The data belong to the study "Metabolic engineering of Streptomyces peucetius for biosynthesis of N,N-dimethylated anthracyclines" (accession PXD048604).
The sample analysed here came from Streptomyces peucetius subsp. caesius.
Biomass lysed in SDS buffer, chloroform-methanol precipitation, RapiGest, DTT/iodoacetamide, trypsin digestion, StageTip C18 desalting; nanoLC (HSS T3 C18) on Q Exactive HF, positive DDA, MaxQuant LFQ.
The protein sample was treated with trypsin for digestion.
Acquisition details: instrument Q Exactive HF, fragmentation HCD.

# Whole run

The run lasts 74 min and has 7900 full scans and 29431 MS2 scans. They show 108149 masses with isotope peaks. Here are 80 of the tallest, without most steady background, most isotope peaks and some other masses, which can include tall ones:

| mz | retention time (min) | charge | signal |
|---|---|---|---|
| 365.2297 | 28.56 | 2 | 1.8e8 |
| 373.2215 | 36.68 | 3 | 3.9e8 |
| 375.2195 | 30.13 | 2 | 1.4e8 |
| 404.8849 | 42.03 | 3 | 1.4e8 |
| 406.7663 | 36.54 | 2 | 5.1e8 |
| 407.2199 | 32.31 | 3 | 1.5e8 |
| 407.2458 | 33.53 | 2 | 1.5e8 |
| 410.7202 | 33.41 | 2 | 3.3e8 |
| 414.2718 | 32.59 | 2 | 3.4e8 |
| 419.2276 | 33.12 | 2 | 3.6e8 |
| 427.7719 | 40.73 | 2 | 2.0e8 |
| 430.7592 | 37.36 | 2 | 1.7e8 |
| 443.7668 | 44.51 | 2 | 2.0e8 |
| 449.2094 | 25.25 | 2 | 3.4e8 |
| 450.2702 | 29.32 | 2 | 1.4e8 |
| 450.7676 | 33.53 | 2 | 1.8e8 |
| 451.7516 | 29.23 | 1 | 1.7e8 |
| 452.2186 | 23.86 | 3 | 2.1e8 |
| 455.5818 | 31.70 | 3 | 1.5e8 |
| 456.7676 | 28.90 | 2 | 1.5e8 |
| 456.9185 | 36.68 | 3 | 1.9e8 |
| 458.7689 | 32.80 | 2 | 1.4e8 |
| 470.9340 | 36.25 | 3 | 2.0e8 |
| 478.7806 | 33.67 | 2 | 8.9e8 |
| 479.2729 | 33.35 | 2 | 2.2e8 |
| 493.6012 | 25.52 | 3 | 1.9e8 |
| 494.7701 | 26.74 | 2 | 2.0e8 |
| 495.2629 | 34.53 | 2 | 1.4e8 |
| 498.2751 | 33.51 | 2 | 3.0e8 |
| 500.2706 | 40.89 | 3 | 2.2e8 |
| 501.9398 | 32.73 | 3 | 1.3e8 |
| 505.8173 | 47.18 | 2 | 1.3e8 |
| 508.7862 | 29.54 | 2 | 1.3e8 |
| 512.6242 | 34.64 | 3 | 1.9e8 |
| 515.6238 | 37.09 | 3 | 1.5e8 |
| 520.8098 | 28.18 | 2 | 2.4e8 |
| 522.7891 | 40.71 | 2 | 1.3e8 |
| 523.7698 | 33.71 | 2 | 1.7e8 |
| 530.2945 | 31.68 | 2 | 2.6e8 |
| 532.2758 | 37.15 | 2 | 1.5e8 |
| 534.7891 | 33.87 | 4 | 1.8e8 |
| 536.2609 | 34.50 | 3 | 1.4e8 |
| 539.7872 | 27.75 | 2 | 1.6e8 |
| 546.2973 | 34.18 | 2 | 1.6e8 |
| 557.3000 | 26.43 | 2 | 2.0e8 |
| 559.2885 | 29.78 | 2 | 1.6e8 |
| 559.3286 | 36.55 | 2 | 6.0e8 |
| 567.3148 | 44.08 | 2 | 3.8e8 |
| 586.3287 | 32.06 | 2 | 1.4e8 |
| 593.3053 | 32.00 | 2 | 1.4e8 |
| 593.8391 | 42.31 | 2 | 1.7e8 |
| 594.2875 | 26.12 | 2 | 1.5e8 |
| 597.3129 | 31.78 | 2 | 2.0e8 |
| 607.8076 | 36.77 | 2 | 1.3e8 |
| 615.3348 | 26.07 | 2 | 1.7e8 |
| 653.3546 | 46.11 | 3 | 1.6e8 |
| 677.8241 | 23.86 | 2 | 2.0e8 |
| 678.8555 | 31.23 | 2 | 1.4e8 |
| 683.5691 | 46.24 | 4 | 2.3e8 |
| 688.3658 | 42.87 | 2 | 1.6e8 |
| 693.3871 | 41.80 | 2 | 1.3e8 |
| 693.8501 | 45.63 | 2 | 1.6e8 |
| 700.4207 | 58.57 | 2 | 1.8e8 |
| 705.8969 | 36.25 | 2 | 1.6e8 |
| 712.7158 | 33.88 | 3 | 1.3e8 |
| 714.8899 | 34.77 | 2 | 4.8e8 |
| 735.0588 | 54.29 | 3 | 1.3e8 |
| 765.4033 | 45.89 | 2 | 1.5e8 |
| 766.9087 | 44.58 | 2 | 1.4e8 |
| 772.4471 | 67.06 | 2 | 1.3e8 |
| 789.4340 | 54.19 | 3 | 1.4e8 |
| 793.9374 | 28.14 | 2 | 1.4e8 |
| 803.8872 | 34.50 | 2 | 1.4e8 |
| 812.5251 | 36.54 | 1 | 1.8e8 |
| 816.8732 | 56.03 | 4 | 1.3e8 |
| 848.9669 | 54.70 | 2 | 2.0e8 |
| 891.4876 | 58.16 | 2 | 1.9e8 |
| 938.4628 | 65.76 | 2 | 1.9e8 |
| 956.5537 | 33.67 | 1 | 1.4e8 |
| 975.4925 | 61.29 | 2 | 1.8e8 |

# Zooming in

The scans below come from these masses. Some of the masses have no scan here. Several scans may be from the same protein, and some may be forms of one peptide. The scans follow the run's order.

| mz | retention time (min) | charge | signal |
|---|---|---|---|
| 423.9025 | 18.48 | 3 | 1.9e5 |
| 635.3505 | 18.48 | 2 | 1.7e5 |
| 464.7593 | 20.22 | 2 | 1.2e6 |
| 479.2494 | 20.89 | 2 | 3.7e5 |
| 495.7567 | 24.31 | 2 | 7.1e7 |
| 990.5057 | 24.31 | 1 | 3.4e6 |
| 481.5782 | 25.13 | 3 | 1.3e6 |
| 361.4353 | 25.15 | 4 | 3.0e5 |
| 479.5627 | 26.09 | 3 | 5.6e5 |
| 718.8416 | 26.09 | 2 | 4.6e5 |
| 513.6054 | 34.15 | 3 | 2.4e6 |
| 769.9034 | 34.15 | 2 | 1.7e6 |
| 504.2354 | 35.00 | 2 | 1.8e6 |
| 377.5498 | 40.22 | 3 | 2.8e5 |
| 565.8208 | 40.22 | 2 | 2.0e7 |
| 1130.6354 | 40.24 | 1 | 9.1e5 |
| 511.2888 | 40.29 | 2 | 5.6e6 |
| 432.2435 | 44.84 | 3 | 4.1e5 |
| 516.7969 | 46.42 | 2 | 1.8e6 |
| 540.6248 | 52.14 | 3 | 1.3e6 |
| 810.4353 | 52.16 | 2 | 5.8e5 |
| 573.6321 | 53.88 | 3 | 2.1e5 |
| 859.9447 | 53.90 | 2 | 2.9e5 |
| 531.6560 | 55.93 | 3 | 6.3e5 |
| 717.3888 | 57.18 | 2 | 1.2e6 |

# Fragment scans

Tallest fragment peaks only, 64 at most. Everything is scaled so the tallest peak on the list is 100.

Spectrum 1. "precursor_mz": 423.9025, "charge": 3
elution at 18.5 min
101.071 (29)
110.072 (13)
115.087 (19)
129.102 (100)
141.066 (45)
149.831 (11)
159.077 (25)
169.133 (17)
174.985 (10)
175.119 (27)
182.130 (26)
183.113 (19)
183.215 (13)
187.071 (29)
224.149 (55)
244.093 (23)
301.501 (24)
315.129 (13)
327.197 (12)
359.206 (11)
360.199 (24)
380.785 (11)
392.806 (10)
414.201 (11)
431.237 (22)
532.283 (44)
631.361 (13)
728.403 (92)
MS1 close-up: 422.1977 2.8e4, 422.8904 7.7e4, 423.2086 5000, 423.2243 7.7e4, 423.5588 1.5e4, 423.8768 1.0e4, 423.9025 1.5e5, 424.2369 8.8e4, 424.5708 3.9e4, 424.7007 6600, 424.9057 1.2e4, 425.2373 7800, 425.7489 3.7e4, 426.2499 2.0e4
Fragment matches:
y1 +R	175.119
y3 +NA	360.199
y4 +A	431.237
y5 +T	532.283
y6 +V	631.361
y7 +P	728.403
b2 +AD	187.071
b3 +Q	315.129
b4 +V	414.201
a2	159.077
internal DQ	244.093
imm. Q	101.071
Likeliest peptide: ADQVKPVTANAR 99%
Source protein: DUF3516 domain-containing protein (OGH68_04570, A0ABY6I1G1)

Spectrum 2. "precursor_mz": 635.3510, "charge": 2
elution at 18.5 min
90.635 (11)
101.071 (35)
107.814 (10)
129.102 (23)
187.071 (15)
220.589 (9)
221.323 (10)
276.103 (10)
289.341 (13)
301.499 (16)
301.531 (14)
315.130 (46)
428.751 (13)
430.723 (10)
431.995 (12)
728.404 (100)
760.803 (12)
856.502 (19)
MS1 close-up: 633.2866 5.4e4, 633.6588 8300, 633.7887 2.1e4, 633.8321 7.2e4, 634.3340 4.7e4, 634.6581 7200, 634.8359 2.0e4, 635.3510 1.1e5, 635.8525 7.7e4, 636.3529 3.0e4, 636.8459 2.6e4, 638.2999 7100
Same neutral mass as scan 1, at another charge and at about the same time. Shared peaks include scan 1's b2, b3 and y7.
Fragment matches:
y7	728.404
y8 +K	856.502
y8^2	428.751
b2 +AD	187.071
b3 +Q	315.130
imm. Q	101.071
Likeliest peptide: ADQVKPVTANAR 90%
Source protein: DUF3516 domain-containing protein (OGH68_04570, A0ABY6I1G1)

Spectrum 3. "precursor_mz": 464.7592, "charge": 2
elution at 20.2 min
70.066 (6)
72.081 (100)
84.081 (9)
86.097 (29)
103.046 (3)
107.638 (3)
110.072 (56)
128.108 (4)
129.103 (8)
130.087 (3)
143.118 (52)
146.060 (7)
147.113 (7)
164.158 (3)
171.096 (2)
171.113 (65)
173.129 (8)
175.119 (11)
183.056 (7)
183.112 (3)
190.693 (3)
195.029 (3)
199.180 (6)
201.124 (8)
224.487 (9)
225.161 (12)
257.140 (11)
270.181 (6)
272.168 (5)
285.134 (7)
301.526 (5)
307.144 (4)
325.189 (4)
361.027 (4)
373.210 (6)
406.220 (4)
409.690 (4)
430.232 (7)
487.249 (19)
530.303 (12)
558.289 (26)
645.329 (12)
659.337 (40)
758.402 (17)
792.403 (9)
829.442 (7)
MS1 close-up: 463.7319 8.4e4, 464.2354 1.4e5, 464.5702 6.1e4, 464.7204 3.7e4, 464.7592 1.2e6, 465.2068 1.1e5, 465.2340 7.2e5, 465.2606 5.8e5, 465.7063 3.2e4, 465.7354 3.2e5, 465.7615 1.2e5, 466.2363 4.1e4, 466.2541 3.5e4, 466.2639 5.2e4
Fragment matches:
y1 +K	147.113
y3 +PE	373.210
y4 +G	430.232
y5 +G	487.249
y6 +A	558.289
y7 +T	659.337
y8 +V	758.402
y9 +A	829.442
b2 +VA	171.113
b3 +V	270.181
y1-H2O	129.103
y1-NH3	130.087
y9-H2O^2	406.220
a2	143.118
internal VT-CO	173.129
internal VT-H2O	183.112
internal VT	201.124
imm. P	70.066
imm. V	72.081
imm. K-NH3	84.081
Likeliest peptide: VAVTAGGPEK 99%

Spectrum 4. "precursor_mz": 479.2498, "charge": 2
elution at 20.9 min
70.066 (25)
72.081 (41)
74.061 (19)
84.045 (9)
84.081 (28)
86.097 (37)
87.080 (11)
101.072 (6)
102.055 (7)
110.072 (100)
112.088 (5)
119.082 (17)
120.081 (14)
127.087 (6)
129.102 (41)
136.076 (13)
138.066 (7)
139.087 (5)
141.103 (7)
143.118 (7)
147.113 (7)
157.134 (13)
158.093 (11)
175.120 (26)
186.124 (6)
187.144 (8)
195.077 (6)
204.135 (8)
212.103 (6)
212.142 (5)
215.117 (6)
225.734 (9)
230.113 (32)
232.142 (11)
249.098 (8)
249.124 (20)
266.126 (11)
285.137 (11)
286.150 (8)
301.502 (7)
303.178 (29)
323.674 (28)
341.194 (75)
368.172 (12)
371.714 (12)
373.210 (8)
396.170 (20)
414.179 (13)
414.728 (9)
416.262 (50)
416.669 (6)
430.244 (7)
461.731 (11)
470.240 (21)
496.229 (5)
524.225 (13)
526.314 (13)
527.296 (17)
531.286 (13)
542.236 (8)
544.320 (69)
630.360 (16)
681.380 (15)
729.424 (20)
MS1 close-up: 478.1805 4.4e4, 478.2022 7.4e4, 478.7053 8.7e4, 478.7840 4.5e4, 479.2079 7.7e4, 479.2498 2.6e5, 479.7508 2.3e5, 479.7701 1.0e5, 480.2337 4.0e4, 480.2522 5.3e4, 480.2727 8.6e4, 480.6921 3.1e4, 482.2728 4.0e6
Fragment matches:
y1 +R	175.120
y2 +G	232.142
y3 +A	303.178
y4 +I	416.262
y5 +Q	544.320
y6 +H	681.380
y6^2	341.194
y7^2 +F	414.728
b3 +EFH	414.179
b4 +Q	542.236
y1-NH3	158.093
y2-NH3	215.117
y3-NH3	286.150
y5-NH3	527.296
b3-H2O	396.170
b4-H2O	524.225
a1	102.055
a2	249.124
p-H2O^2	470.240
internal HQ	266.126
internal FH	285.137
imm. E-H2O	84.045
imm. L/I	86.097
imm. Q	101.072
imm. H	110.072
imm. R-NH3	112.088
imm. F	120.081
Likeliest peptide: EFHQIAGR 99%
Source protein: DUF3516 domain-containing protein (OGH68_04570, A0ABY6I1G1)
Probable second peptide in the scan: TQVVTPGTR, 2+, precursor 479.77. Ions: b2 230.113, y4 430.244, y5 531.286, y6 630.360, y7 729.424

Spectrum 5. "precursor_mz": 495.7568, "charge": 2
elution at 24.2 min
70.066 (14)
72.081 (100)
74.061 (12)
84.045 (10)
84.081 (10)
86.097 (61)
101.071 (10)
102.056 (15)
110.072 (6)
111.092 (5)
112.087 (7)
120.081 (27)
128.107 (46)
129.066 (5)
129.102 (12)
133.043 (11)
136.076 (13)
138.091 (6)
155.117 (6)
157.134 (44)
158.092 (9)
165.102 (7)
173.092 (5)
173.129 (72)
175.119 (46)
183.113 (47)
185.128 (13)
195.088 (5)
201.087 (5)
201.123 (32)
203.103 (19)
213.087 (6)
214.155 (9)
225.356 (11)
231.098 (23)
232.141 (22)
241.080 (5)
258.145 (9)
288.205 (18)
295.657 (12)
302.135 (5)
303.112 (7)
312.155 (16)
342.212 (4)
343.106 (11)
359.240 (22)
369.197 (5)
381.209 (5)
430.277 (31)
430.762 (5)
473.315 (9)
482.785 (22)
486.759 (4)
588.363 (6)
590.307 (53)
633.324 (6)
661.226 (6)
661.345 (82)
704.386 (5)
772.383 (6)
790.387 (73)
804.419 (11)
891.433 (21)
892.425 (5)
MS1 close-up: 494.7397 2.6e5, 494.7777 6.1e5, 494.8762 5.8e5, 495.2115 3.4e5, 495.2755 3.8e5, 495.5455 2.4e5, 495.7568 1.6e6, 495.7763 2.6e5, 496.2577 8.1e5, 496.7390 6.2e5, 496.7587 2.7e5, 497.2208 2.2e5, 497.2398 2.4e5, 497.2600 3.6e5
Fragment matches:
y1 +R	175.119
y2 +L	288.205
y3 +A	359.240
y4 +A	430.277
y5 +C[Carbamidomethyl]	590.307
y5^2	295.657
y6 +A	661.345
y7 +E	790.387
y8 +T	891.433
b2 +VT	201.123
y1-NH3	158.092
y3-NH3	342.212
y7-H2O	772.383
b2-H2O	183.113
b3-H2O	312.155
a2	173.129
internal AL-CO	157.134
internal EA-CO	173.092
internal AL	185.128
internal EA	201.087
internal TE-CO	203.103
internal TE-H2O	213.087
internal TE	231.098
internal TEA	302.135
internal AC[Carbamidomethyl]A	303.112
imm. V	72.081
imm. T	74.061
imm. E-H2O	84.045
imm. L/I	86.097
imm. E	102.056
imm. R-NH3	112.087
imm. C(cam)	133.043
Likeliest peptide: VTEAC[Carbamidomethyl]AALR 99%

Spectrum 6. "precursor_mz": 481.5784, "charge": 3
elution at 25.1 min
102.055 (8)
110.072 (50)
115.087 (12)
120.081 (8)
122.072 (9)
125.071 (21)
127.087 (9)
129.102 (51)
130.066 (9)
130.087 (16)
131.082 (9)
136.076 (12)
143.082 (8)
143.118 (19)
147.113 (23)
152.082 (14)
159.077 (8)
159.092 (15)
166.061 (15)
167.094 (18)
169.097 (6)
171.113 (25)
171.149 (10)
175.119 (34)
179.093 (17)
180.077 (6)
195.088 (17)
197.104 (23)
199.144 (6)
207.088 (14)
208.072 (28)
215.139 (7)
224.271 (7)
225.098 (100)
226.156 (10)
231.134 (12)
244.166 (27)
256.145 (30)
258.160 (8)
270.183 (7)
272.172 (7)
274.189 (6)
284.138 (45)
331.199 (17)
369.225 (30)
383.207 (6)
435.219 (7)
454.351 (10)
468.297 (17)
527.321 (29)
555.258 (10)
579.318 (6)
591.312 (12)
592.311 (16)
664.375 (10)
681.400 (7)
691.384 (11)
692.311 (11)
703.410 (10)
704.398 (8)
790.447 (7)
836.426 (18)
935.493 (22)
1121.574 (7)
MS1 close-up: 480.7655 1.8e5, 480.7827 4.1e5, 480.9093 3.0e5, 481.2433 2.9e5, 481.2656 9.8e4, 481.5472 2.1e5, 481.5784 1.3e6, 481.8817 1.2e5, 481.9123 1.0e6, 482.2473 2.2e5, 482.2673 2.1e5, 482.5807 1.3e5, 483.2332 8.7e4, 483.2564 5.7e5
Fragment matches:
y1 +K	147.113
y2 +P	244.166
y3 +S	331.199
y5 +PV	527.321
y6 +H	664.375
y8 +GD	836.426
y9 +V	935.493
y10 +W	1121.574
b2 +SH	225.098
y1-H2O	129.102
y1-NH3	130.087
y2-H2O	226.156
b2-H2O	207.088
a2	197.104
internal PWV	383.207
internal PWVGD	555.258
internal PWVGDH	692.311
imm. H	110.072
imm. W	159.092
Likeliest peptide: SHPWVGDHPVSPK 99%
Source protein: DUF3516 domain-containing protein (OGH68_04570, A0ABY6I1G1)

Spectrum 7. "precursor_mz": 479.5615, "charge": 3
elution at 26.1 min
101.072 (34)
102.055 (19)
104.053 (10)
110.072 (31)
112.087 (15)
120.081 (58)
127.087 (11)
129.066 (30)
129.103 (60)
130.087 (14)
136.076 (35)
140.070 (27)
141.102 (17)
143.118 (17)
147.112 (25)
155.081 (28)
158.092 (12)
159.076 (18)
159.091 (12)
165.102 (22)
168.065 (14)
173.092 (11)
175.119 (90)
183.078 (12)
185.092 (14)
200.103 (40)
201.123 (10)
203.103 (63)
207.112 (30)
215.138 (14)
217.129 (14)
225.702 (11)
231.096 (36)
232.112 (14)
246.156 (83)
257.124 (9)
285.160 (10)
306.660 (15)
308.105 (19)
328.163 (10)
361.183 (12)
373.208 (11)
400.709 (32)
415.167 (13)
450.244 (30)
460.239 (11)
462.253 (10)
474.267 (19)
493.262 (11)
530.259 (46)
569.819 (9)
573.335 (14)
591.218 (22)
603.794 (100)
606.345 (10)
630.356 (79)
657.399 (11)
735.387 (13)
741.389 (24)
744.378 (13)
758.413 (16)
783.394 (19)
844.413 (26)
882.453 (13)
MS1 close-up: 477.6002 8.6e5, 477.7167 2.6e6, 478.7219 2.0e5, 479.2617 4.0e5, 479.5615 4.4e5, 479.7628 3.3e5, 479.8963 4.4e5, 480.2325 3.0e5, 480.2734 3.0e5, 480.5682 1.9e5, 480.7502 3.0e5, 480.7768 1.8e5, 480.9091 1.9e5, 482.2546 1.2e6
Fragment matches:
y1 +R	175.119
y8^2	400.709
y9^2 +V	450.244
y10^2 +C[Carbamidomethyl]	530.259
y11^2 +F	603.794
b2 +TE	231.096
y1-NH3	158.092
y9-NH3	882.453
a2	203.103
imm. E	102.055
imm. R-NH3	112.087
imm. F	120.081
Likeliest peptide: TEFC[Carbamidomethyl]VGGPGSNRR 90%
Source protein: Secreted protein (OGH68_30750, A0ABY6IEI7)

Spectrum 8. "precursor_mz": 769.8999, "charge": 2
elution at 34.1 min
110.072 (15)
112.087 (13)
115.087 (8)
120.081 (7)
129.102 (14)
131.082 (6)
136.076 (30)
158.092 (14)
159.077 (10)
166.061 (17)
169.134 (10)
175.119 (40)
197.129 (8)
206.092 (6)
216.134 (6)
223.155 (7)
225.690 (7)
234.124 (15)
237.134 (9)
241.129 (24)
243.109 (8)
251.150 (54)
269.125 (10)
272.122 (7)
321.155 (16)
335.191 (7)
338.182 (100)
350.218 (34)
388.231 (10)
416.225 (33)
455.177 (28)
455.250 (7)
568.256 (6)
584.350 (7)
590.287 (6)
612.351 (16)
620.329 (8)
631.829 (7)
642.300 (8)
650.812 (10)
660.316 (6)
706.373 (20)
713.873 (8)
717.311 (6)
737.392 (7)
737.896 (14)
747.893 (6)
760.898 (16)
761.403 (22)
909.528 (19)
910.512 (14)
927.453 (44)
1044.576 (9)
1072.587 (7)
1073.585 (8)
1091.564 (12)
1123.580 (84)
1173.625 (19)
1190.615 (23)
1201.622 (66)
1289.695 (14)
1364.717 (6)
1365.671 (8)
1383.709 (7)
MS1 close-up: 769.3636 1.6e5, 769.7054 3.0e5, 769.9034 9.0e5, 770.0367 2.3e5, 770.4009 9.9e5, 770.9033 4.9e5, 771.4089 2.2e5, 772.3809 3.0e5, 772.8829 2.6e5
Fragment matches:
y1 +R	175.119
y2 +Y	338.182
y7	927.453
y9 +PV	1123.580
b2 +SA	159.077
b4 +TR	416.225
b6 +PV	612.351
b10	1072.587
b11 +E	1201.622
y1-NH3	158.092
y2-NH3	321.155
y10-NH3^2	631.829
a2	131.082
a4	388.231
a6	584.350
a11	1173.625
p-H2O^2	760.898
internal PV-CO	169.134
internal PV	197.129
imm. R-NH3	112.087
imm. Y	136.076
p-H2O^2 iso1	761.403
b10 iso1	1073.585
Likeliest peptide: SATRPVPLSYEYR 99%
Source protein: DUF3516 domain-containing protein (OGH68_04570, A0ABY6I1G1)
Probable second peptide in the scan: IHVVSGVVEGEVSTK, 2+, precursor 770.42. Ions: b2 251.150, y3 335.191, b3 350.218, y6 620.329, y11 1091.564, y13 1289.695

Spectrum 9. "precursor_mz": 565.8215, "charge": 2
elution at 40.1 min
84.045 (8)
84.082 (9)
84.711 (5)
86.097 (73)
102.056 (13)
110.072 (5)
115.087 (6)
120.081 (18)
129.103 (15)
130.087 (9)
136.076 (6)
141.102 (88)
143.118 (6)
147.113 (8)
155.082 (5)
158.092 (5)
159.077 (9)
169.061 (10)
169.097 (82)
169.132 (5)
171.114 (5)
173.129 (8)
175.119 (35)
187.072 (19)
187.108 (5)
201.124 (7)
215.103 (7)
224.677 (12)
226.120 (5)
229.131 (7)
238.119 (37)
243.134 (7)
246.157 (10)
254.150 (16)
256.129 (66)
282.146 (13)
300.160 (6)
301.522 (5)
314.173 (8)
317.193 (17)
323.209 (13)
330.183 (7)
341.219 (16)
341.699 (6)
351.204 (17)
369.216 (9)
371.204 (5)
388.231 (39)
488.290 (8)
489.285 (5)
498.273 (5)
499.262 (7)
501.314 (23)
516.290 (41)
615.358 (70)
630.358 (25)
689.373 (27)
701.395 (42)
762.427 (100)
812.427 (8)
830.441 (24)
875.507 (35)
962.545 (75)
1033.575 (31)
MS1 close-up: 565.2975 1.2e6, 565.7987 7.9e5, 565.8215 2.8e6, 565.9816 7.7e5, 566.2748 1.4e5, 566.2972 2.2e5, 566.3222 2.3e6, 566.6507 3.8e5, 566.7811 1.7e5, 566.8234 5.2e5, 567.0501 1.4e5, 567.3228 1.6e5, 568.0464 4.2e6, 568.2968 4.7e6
Fragment matches:
y1 +R	175.119
y2 +A	246.157
y3 +A	317.193
y4 +A	388.231
y7 +FVQ	762.427
y8 +L	875.507
y9 +S	962.545
y10 +A	1033.575
b2 +PA	169.097
b3 +S	256.129
b4 +L	369.216
b6 +FV	615.358
y1-NH3	158.092
y2-NH3	229.131
y4-NH3	371.204
y5-NH3	499.262
b3-H2O	238.119
b4-H2O	351.204
b5-H2O	498.273
a2	141.102
a4	341.219
internal AS	159.077
internal SL-CO	173.129
internal SL	201.124
internal LFVQ	488.290
imm. Q-NH3	84.045
imm. L/I	86.097
imm. F	120.081
Likeliest peptide: PASLFVQAAAR 99%

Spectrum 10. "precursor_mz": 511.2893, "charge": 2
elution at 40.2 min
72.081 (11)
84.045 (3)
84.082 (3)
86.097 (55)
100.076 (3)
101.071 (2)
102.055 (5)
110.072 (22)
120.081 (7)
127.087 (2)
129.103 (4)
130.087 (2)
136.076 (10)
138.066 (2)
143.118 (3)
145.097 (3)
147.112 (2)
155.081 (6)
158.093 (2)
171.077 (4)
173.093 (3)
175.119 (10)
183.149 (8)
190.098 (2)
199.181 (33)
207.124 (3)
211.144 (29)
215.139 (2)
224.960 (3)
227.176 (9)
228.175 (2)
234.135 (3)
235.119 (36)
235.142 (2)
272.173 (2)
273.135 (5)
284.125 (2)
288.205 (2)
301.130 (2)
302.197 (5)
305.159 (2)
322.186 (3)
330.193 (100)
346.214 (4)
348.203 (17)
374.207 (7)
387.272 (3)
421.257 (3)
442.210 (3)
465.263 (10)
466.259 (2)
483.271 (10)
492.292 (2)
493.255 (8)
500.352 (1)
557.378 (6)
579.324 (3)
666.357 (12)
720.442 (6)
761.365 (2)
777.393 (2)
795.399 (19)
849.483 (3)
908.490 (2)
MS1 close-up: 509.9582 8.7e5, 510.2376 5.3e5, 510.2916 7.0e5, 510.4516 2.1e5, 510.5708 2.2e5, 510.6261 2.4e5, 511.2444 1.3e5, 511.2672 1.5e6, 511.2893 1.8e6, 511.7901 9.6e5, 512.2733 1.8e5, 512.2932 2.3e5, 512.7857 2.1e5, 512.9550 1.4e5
Fragment matches:
y1 +R	175.119
y2 +F	322.186
y3 +V	421.257
y4 +A	492.292
y5 +S	579.324
y6 +S	666.357
y7 +E	795.399
y8 +L	908.490
b2 +LL	227.176
y1-NH3	158.093
y2-NH3	305.159
y7-H2O	777.393
a2	199.181
imm. V	72.081
imm. E-H2O	84.045
imm. L/I	86.097
imm. E	102.055
imm. F	120.081
Likeliest peptide: LLESSAVFR 99%

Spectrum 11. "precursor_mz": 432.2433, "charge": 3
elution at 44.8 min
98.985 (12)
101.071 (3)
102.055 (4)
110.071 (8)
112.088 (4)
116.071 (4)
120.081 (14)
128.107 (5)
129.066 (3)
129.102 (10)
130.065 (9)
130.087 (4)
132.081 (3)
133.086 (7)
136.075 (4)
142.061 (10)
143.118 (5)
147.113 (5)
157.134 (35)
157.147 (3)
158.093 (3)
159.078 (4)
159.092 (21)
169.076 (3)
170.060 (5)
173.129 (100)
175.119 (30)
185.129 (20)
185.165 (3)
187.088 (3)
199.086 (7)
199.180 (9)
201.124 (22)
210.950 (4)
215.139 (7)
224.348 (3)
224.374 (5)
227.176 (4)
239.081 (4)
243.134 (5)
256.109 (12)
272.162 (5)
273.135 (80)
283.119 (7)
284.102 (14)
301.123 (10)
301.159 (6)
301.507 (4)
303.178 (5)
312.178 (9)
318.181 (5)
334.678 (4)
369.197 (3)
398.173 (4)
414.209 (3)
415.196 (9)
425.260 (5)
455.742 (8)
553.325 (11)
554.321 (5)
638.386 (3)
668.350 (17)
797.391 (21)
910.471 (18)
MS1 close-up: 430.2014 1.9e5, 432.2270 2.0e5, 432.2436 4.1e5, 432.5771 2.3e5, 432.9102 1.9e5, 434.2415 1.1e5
Fragment matches:
y1 +R	175.119
y2 +H	312.178
y3 +L	425.260
y4 +Q	553.325
y5 +D	668.350
y5^2	334.678
y6 +E	797.391
y7 +L	910.471
y7^2	455.742
b2 +SL	201.124
b3 +A	272.162
y1-NH3	158.093
a2	173.129
imm. Q	101.071
imm. E	102.055
imm. H	110.071
imm. R-NH3	112.088
Likeliest peptide: SLALLEDQLHR 99%
Source protein: Ribosomal RNA large subunit methyltransferase G (rlmG, A0ABY6I1T5)

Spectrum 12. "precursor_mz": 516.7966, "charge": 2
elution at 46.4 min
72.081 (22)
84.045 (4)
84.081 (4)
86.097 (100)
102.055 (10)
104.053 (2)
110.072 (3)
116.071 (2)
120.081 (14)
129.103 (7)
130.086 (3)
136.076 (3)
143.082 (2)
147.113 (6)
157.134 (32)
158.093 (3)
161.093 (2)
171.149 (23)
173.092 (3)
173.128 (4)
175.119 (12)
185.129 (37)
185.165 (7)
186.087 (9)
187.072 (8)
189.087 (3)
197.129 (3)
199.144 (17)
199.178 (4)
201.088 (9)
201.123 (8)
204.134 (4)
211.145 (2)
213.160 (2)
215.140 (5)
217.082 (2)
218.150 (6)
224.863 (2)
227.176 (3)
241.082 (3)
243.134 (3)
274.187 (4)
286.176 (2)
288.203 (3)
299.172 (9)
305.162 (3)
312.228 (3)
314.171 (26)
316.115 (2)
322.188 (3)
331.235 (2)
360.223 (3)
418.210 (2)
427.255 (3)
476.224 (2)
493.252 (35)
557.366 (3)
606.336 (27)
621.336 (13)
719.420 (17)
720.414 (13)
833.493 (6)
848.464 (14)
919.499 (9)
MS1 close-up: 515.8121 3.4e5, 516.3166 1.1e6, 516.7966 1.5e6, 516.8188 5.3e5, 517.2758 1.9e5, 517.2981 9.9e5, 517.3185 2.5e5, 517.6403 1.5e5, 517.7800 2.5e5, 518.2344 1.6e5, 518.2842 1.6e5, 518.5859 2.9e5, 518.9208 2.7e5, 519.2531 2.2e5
Fragment matches:
y1 +R	175.119
y2 +F	322.188
y4 +GN	493.252
y5 +I	606.336
y6 +L	719.420
y7 +E	848.464
y8 +A	919.499
b2 +IA	185.129
b3 +E	314.171
b4 +L	427.255
y1-NH3	158.093
y2-NH3	305.162
y4-NH3	476.224
a2	157.134
a3	286.176
internal AE-CO	173.092
internal AE	201.088
internal EL-CO	215.140
internal LI	227.176
internal EL	243.134
imm. E-H2O	84.045
imm. L/I	86.097
imm. E	102.055
imm. F	120.081
Likeliest peptide: IAELIGNFR 99%
Source protein: DUF3516 domain-containing protein (OGH68_04570, A0ABY6I1G1)
Probable second peptide in the scan: VVIVGGFGVGK, 2+, precursor 516.32. Ions: y1 147.113, b2 199.144, y2 204.134, b3 312.228, y4 360.223, y7 621.336, y9 833.493

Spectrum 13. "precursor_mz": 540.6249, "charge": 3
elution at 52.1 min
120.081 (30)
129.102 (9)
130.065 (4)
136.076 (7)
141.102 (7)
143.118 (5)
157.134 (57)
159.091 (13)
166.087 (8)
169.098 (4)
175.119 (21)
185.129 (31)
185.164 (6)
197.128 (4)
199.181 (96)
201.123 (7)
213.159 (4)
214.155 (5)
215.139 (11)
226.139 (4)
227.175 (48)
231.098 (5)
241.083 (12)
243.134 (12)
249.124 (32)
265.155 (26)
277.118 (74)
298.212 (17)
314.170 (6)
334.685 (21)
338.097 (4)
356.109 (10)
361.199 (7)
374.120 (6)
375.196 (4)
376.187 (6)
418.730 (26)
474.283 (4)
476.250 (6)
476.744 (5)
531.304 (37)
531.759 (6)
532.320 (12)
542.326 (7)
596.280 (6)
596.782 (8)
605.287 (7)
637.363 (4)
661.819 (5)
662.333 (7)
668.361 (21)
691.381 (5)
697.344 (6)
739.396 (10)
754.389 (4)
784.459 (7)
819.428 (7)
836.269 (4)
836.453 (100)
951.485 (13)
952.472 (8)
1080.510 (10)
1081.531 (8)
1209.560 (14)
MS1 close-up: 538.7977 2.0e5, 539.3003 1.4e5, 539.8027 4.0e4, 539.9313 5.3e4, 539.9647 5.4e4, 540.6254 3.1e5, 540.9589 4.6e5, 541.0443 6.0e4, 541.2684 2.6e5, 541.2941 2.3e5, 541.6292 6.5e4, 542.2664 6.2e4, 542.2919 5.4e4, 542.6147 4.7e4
Fragment matches:
y1 +R	175.119
y2 +W	361.199
y3 +L	474.283
y4 +G	531.304
y5 +H	668.361
y5^2	334.685
y6 +A	739.396
y7 +P	836.453
y7^2	418.730
y8 +D	951.485
y8^2	476.250
y9 +E	1080.510
y10 +E	1209.560
y10^2	605.287
y11^2 +I	661.819
y12^2 +A	697.344
b2 +LL	227.175
b3 +A	298.212
y7-NH3	819.428
y9-H2O^2	531.759
y10-H2O^2	596.280
a2	199.181
internal PA-CO	141.102
internal LA-CO	157.134
internal PA	169.098
internal LA	185.129
internal IE-CO	215.139
internal IE	243.134
internal AIE	314.170
internal EED-H2O	356.109
internal EED	374.120
imm. W	159.091
y10-H2O^2 iso1	596.782
Likeliest peptide: LLAIEEDPAHGLWR 99%
Source protein: DUF3516 domain-containing protein (OGH68_04570, A0ABY6I1G1)

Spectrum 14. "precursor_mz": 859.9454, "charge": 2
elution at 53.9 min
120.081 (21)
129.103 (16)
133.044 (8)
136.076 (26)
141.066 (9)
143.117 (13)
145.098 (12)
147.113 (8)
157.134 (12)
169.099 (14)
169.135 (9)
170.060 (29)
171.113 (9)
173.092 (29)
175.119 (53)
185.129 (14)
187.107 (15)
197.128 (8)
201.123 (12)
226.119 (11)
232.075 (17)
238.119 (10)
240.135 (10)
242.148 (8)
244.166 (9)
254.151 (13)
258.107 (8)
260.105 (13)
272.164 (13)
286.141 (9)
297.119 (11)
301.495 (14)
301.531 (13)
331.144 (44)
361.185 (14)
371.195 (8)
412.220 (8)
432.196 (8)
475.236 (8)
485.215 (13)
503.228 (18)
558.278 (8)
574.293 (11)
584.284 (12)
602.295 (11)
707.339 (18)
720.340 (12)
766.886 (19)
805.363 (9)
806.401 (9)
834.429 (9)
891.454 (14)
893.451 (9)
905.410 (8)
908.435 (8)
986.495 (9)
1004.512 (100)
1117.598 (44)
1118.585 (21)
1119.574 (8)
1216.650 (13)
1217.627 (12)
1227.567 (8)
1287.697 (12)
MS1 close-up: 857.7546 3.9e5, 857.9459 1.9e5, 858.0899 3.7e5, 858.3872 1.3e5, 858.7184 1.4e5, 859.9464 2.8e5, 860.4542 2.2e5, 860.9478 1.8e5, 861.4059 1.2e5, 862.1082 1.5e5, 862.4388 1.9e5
Fragment matches:
y1 +K	147.113
y6	707.339
y7 +V	806.401
y9 +PT	1004.512
y10 +L	1117.598
y11 +V	1216.650
y12 +A	1287.697
b2 +TA	173.092
b3 +V	272.164
b4 +C[Carbamidomethyl]	432.196
b5 +A	503.228
b6 +V	602.295
y1-H2O	129.103
y9-H2O	986.495
b3-H2O	254.151
b5-H2O	485.215
b6-H2O	584.284
a2	145.098
a3	244.166
a5	475.236
internal AVC[Carbamidomethyl]	331.144
imm. C(cam)	133.044
Likeliest peptide: TAVC[Carbamidomethyl]AVLPTVSNDMLK 99%
Source protein: Tat pathway signal protein (OGH68_16075, A0ABY6I771)

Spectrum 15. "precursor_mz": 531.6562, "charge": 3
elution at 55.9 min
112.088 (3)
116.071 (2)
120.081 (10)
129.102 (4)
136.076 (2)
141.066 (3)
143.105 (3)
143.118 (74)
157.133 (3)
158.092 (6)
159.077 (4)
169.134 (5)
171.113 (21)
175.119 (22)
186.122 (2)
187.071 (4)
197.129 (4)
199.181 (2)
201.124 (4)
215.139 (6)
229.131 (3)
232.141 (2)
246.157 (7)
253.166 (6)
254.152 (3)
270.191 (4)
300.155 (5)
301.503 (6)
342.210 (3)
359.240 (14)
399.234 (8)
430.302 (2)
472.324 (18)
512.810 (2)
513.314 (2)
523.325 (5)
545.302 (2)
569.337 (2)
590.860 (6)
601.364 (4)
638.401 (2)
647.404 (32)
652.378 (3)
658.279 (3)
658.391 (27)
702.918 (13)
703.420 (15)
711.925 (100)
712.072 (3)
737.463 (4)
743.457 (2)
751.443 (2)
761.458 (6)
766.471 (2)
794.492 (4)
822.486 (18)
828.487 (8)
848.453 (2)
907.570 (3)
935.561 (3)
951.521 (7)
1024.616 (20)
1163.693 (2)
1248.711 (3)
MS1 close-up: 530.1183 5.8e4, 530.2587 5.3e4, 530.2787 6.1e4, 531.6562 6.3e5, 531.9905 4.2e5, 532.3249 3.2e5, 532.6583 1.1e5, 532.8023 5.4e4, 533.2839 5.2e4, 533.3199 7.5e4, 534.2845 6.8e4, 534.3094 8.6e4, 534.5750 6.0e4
Fragment matches:
y1 +R	175.119
y2 +A	246.157
y3 +L	359.240
y4 +L	472.324
y5 +E	601.364
y6 +G	658.391
y8 +GI	828.487
y10 +PV	1024.616
y10^2	512.810
y11^2 +R	590.860
y12^2 +I	647.404
y13^2 +E	711.925
y14^2 +V	761.458
b2 +AV	171.113
b3 +E	300.155
b5 +IR	569.337
b8 +PVG	822.486
b9 +I	935.561
y1-NH3	158.092
y2-NH3	229.131
y3-NH3	342.210
y11-NH3	1163.693
y12-H2O^2	638.401
y13-H2O^2	702.918
y13-NH3^2	703.420
a2	143.118
a8	794.492
a9	907.570
internal GE-CO	159.077
internal PV-CO	169.134
internal GE	187.071
internal PV	197.129
internal PVG	254.152
internal IR	270.191
internal EIR	399.234
imm. R-NH3	112.088
y10^2 iso1	513.314
Likeliest peptide: AVEIRPVGIGELLAR 99%

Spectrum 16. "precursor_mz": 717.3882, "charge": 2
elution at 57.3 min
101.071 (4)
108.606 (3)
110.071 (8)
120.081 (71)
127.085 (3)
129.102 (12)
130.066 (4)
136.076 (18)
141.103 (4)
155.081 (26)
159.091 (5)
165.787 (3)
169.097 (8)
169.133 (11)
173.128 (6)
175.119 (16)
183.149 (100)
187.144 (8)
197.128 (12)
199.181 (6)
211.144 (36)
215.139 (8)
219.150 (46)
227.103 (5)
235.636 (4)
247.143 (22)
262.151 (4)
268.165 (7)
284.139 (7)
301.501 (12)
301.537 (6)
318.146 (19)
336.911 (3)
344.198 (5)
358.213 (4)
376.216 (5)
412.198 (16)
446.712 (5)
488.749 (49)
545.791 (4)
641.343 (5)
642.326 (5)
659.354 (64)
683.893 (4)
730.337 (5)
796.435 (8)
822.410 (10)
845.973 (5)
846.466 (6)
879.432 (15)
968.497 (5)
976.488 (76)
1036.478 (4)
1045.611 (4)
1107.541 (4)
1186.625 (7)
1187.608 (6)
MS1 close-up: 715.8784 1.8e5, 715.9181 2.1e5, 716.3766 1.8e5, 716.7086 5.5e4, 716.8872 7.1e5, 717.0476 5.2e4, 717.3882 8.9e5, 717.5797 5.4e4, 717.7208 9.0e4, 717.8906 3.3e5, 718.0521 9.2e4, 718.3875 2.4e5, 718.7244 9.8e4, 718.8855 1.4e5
Fragment matches:
y3 +QTK	376.216
y5 +PW	659.354
y6 +Y	822.410
y7 +G	879.432
y8 +P	976.488
y8^2	488.749
y10 +PL	1186.625
b2 +FV	247.143
b3 +P	344.198
y1-H2O	129.102
y3-H2O	358.213
y5-H2O	641.343
y5-NH3	642.326
a2	219.150
internal PG-CO	127.085
internal PG	155.081
internal VP-CO	169.133
internal PL-CO	183.149
internal VP	197.128
internal PL	211.144
internal LPG	268.165
internal PW	284.139
internal PGY	318.146
internal PWQ	412.198
imm. Q	101.071
imm. F	120.081
imm. Y	136.076
imm. W	159.091
Likeliest peptide: FVPLPGYPWQTK at M+1 99%

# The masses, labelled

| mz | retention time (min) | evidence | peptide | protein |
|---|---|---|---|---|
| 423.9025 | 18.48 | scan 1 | ADQVKPVTANAR | DUF3516 domain-containing protein (A0ABY6I1G1) |
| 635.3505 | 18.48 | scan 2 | ADQVKPVTANAR | DUF3516 domain-containing protein (A0ABY6I1G1) |
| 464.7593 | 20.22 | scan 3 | VAVTAGGPEK | - |
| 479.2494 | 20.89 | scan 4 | EFHQIAGR | DUF3516 domain-containing protein (A0ABY6I1G1) |
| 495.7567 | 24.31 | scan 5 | VTEAC[Carbamidomethyl]AALR | - |
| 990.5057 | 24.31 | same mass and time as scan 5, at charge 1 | VTEAC[Carbamidomethyl]AALR | - |
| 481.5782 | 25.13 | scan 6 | SHPWVGDHPVSPK | DUF3516 domain-containing protein (A0ABY6I1G1) |
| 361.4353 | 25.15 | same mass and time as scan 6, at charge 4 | SHPWVGDHPVSPK | DUF3516 domain-containing protein (A0ABY6I1G1) |
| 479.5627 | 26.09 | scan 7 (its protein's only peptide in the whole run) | TEFC[Carbamidomethyl]VGGPGSNRR | Secreted protein (A0ABY6IEI7) (rests on one peptide) |
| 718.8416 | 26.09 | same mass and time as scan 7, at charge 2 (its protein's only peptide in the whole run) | TEFC[Carbamidomethyl]VGGPGSNRR | Secreted protein (A0ABY6IEI7) (rests on one peptide) |
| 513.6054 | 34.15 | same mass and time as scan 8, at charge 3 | SATRPVPLSYEYR | DUF3516 domain-containing protein (A0ABY6I1G1) |
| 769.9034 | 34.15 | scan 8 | SATRPVPLSYEYR | DUF3516 domain-containing protein (A0ABY6I1G1) |
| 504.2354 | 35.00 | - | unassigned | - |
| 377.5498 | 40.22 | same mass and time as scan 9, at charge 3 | PASLFVQAAAR | - |
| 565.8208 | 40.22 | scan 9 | PASLFVQAAAR | - |
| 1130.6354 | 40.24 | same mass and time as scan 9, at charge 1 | PASLFVQAAAR | - |
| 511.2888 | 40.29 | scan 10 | LLESSAVFR | - |
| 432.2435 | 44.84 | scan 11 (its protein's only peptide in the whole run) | SLALLEDQLHR | rlmG (rests on one peptide) |
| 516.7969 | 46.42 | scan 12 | IAELIGNFR | DUF3516 domain-containing protein (A0ABY6I1G1) |
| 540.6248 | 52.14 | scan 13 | LLAIEEDPAHGLWR | DUF3516 domain-containing protein (A0ABY6I1G1) |
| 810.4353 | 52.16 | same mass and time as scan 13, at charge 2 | LLAIEEDPAHGLWR | DUF3516 domain-containing protein (A0ABY6I1G1) |
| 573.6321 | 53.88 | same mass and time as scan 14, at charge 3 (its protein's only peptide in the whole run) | TAVC[Carbamidomethyl]AVLPTVSNDMLK | Tat pathway signal protein (A0ABY6I771) (rests on one peptide) |
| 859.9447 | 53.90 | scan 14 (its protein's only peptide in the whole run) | TAVC[Carbamidomethyl]AVLPTVSNDMLK | Tat pathway signal protein (A0ABY6I771) (rests on one peptide) |
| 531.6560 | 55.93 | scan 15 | AVEIRPVGIGELLAR | - |
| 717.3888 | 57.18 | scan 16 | FVPLPGYPWQTK at M+1 | - |

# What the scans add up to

- Scans 1, 2, 4, 6, 8, 12 and 13: 6 peptides of DUF3516 domain-containing protein (OGH68_04570, A0ABY6I1G1). These scans cover residues 220-232, 282-290, 371-378, 623-635, 728-739 and 803-816 of its 857 residues.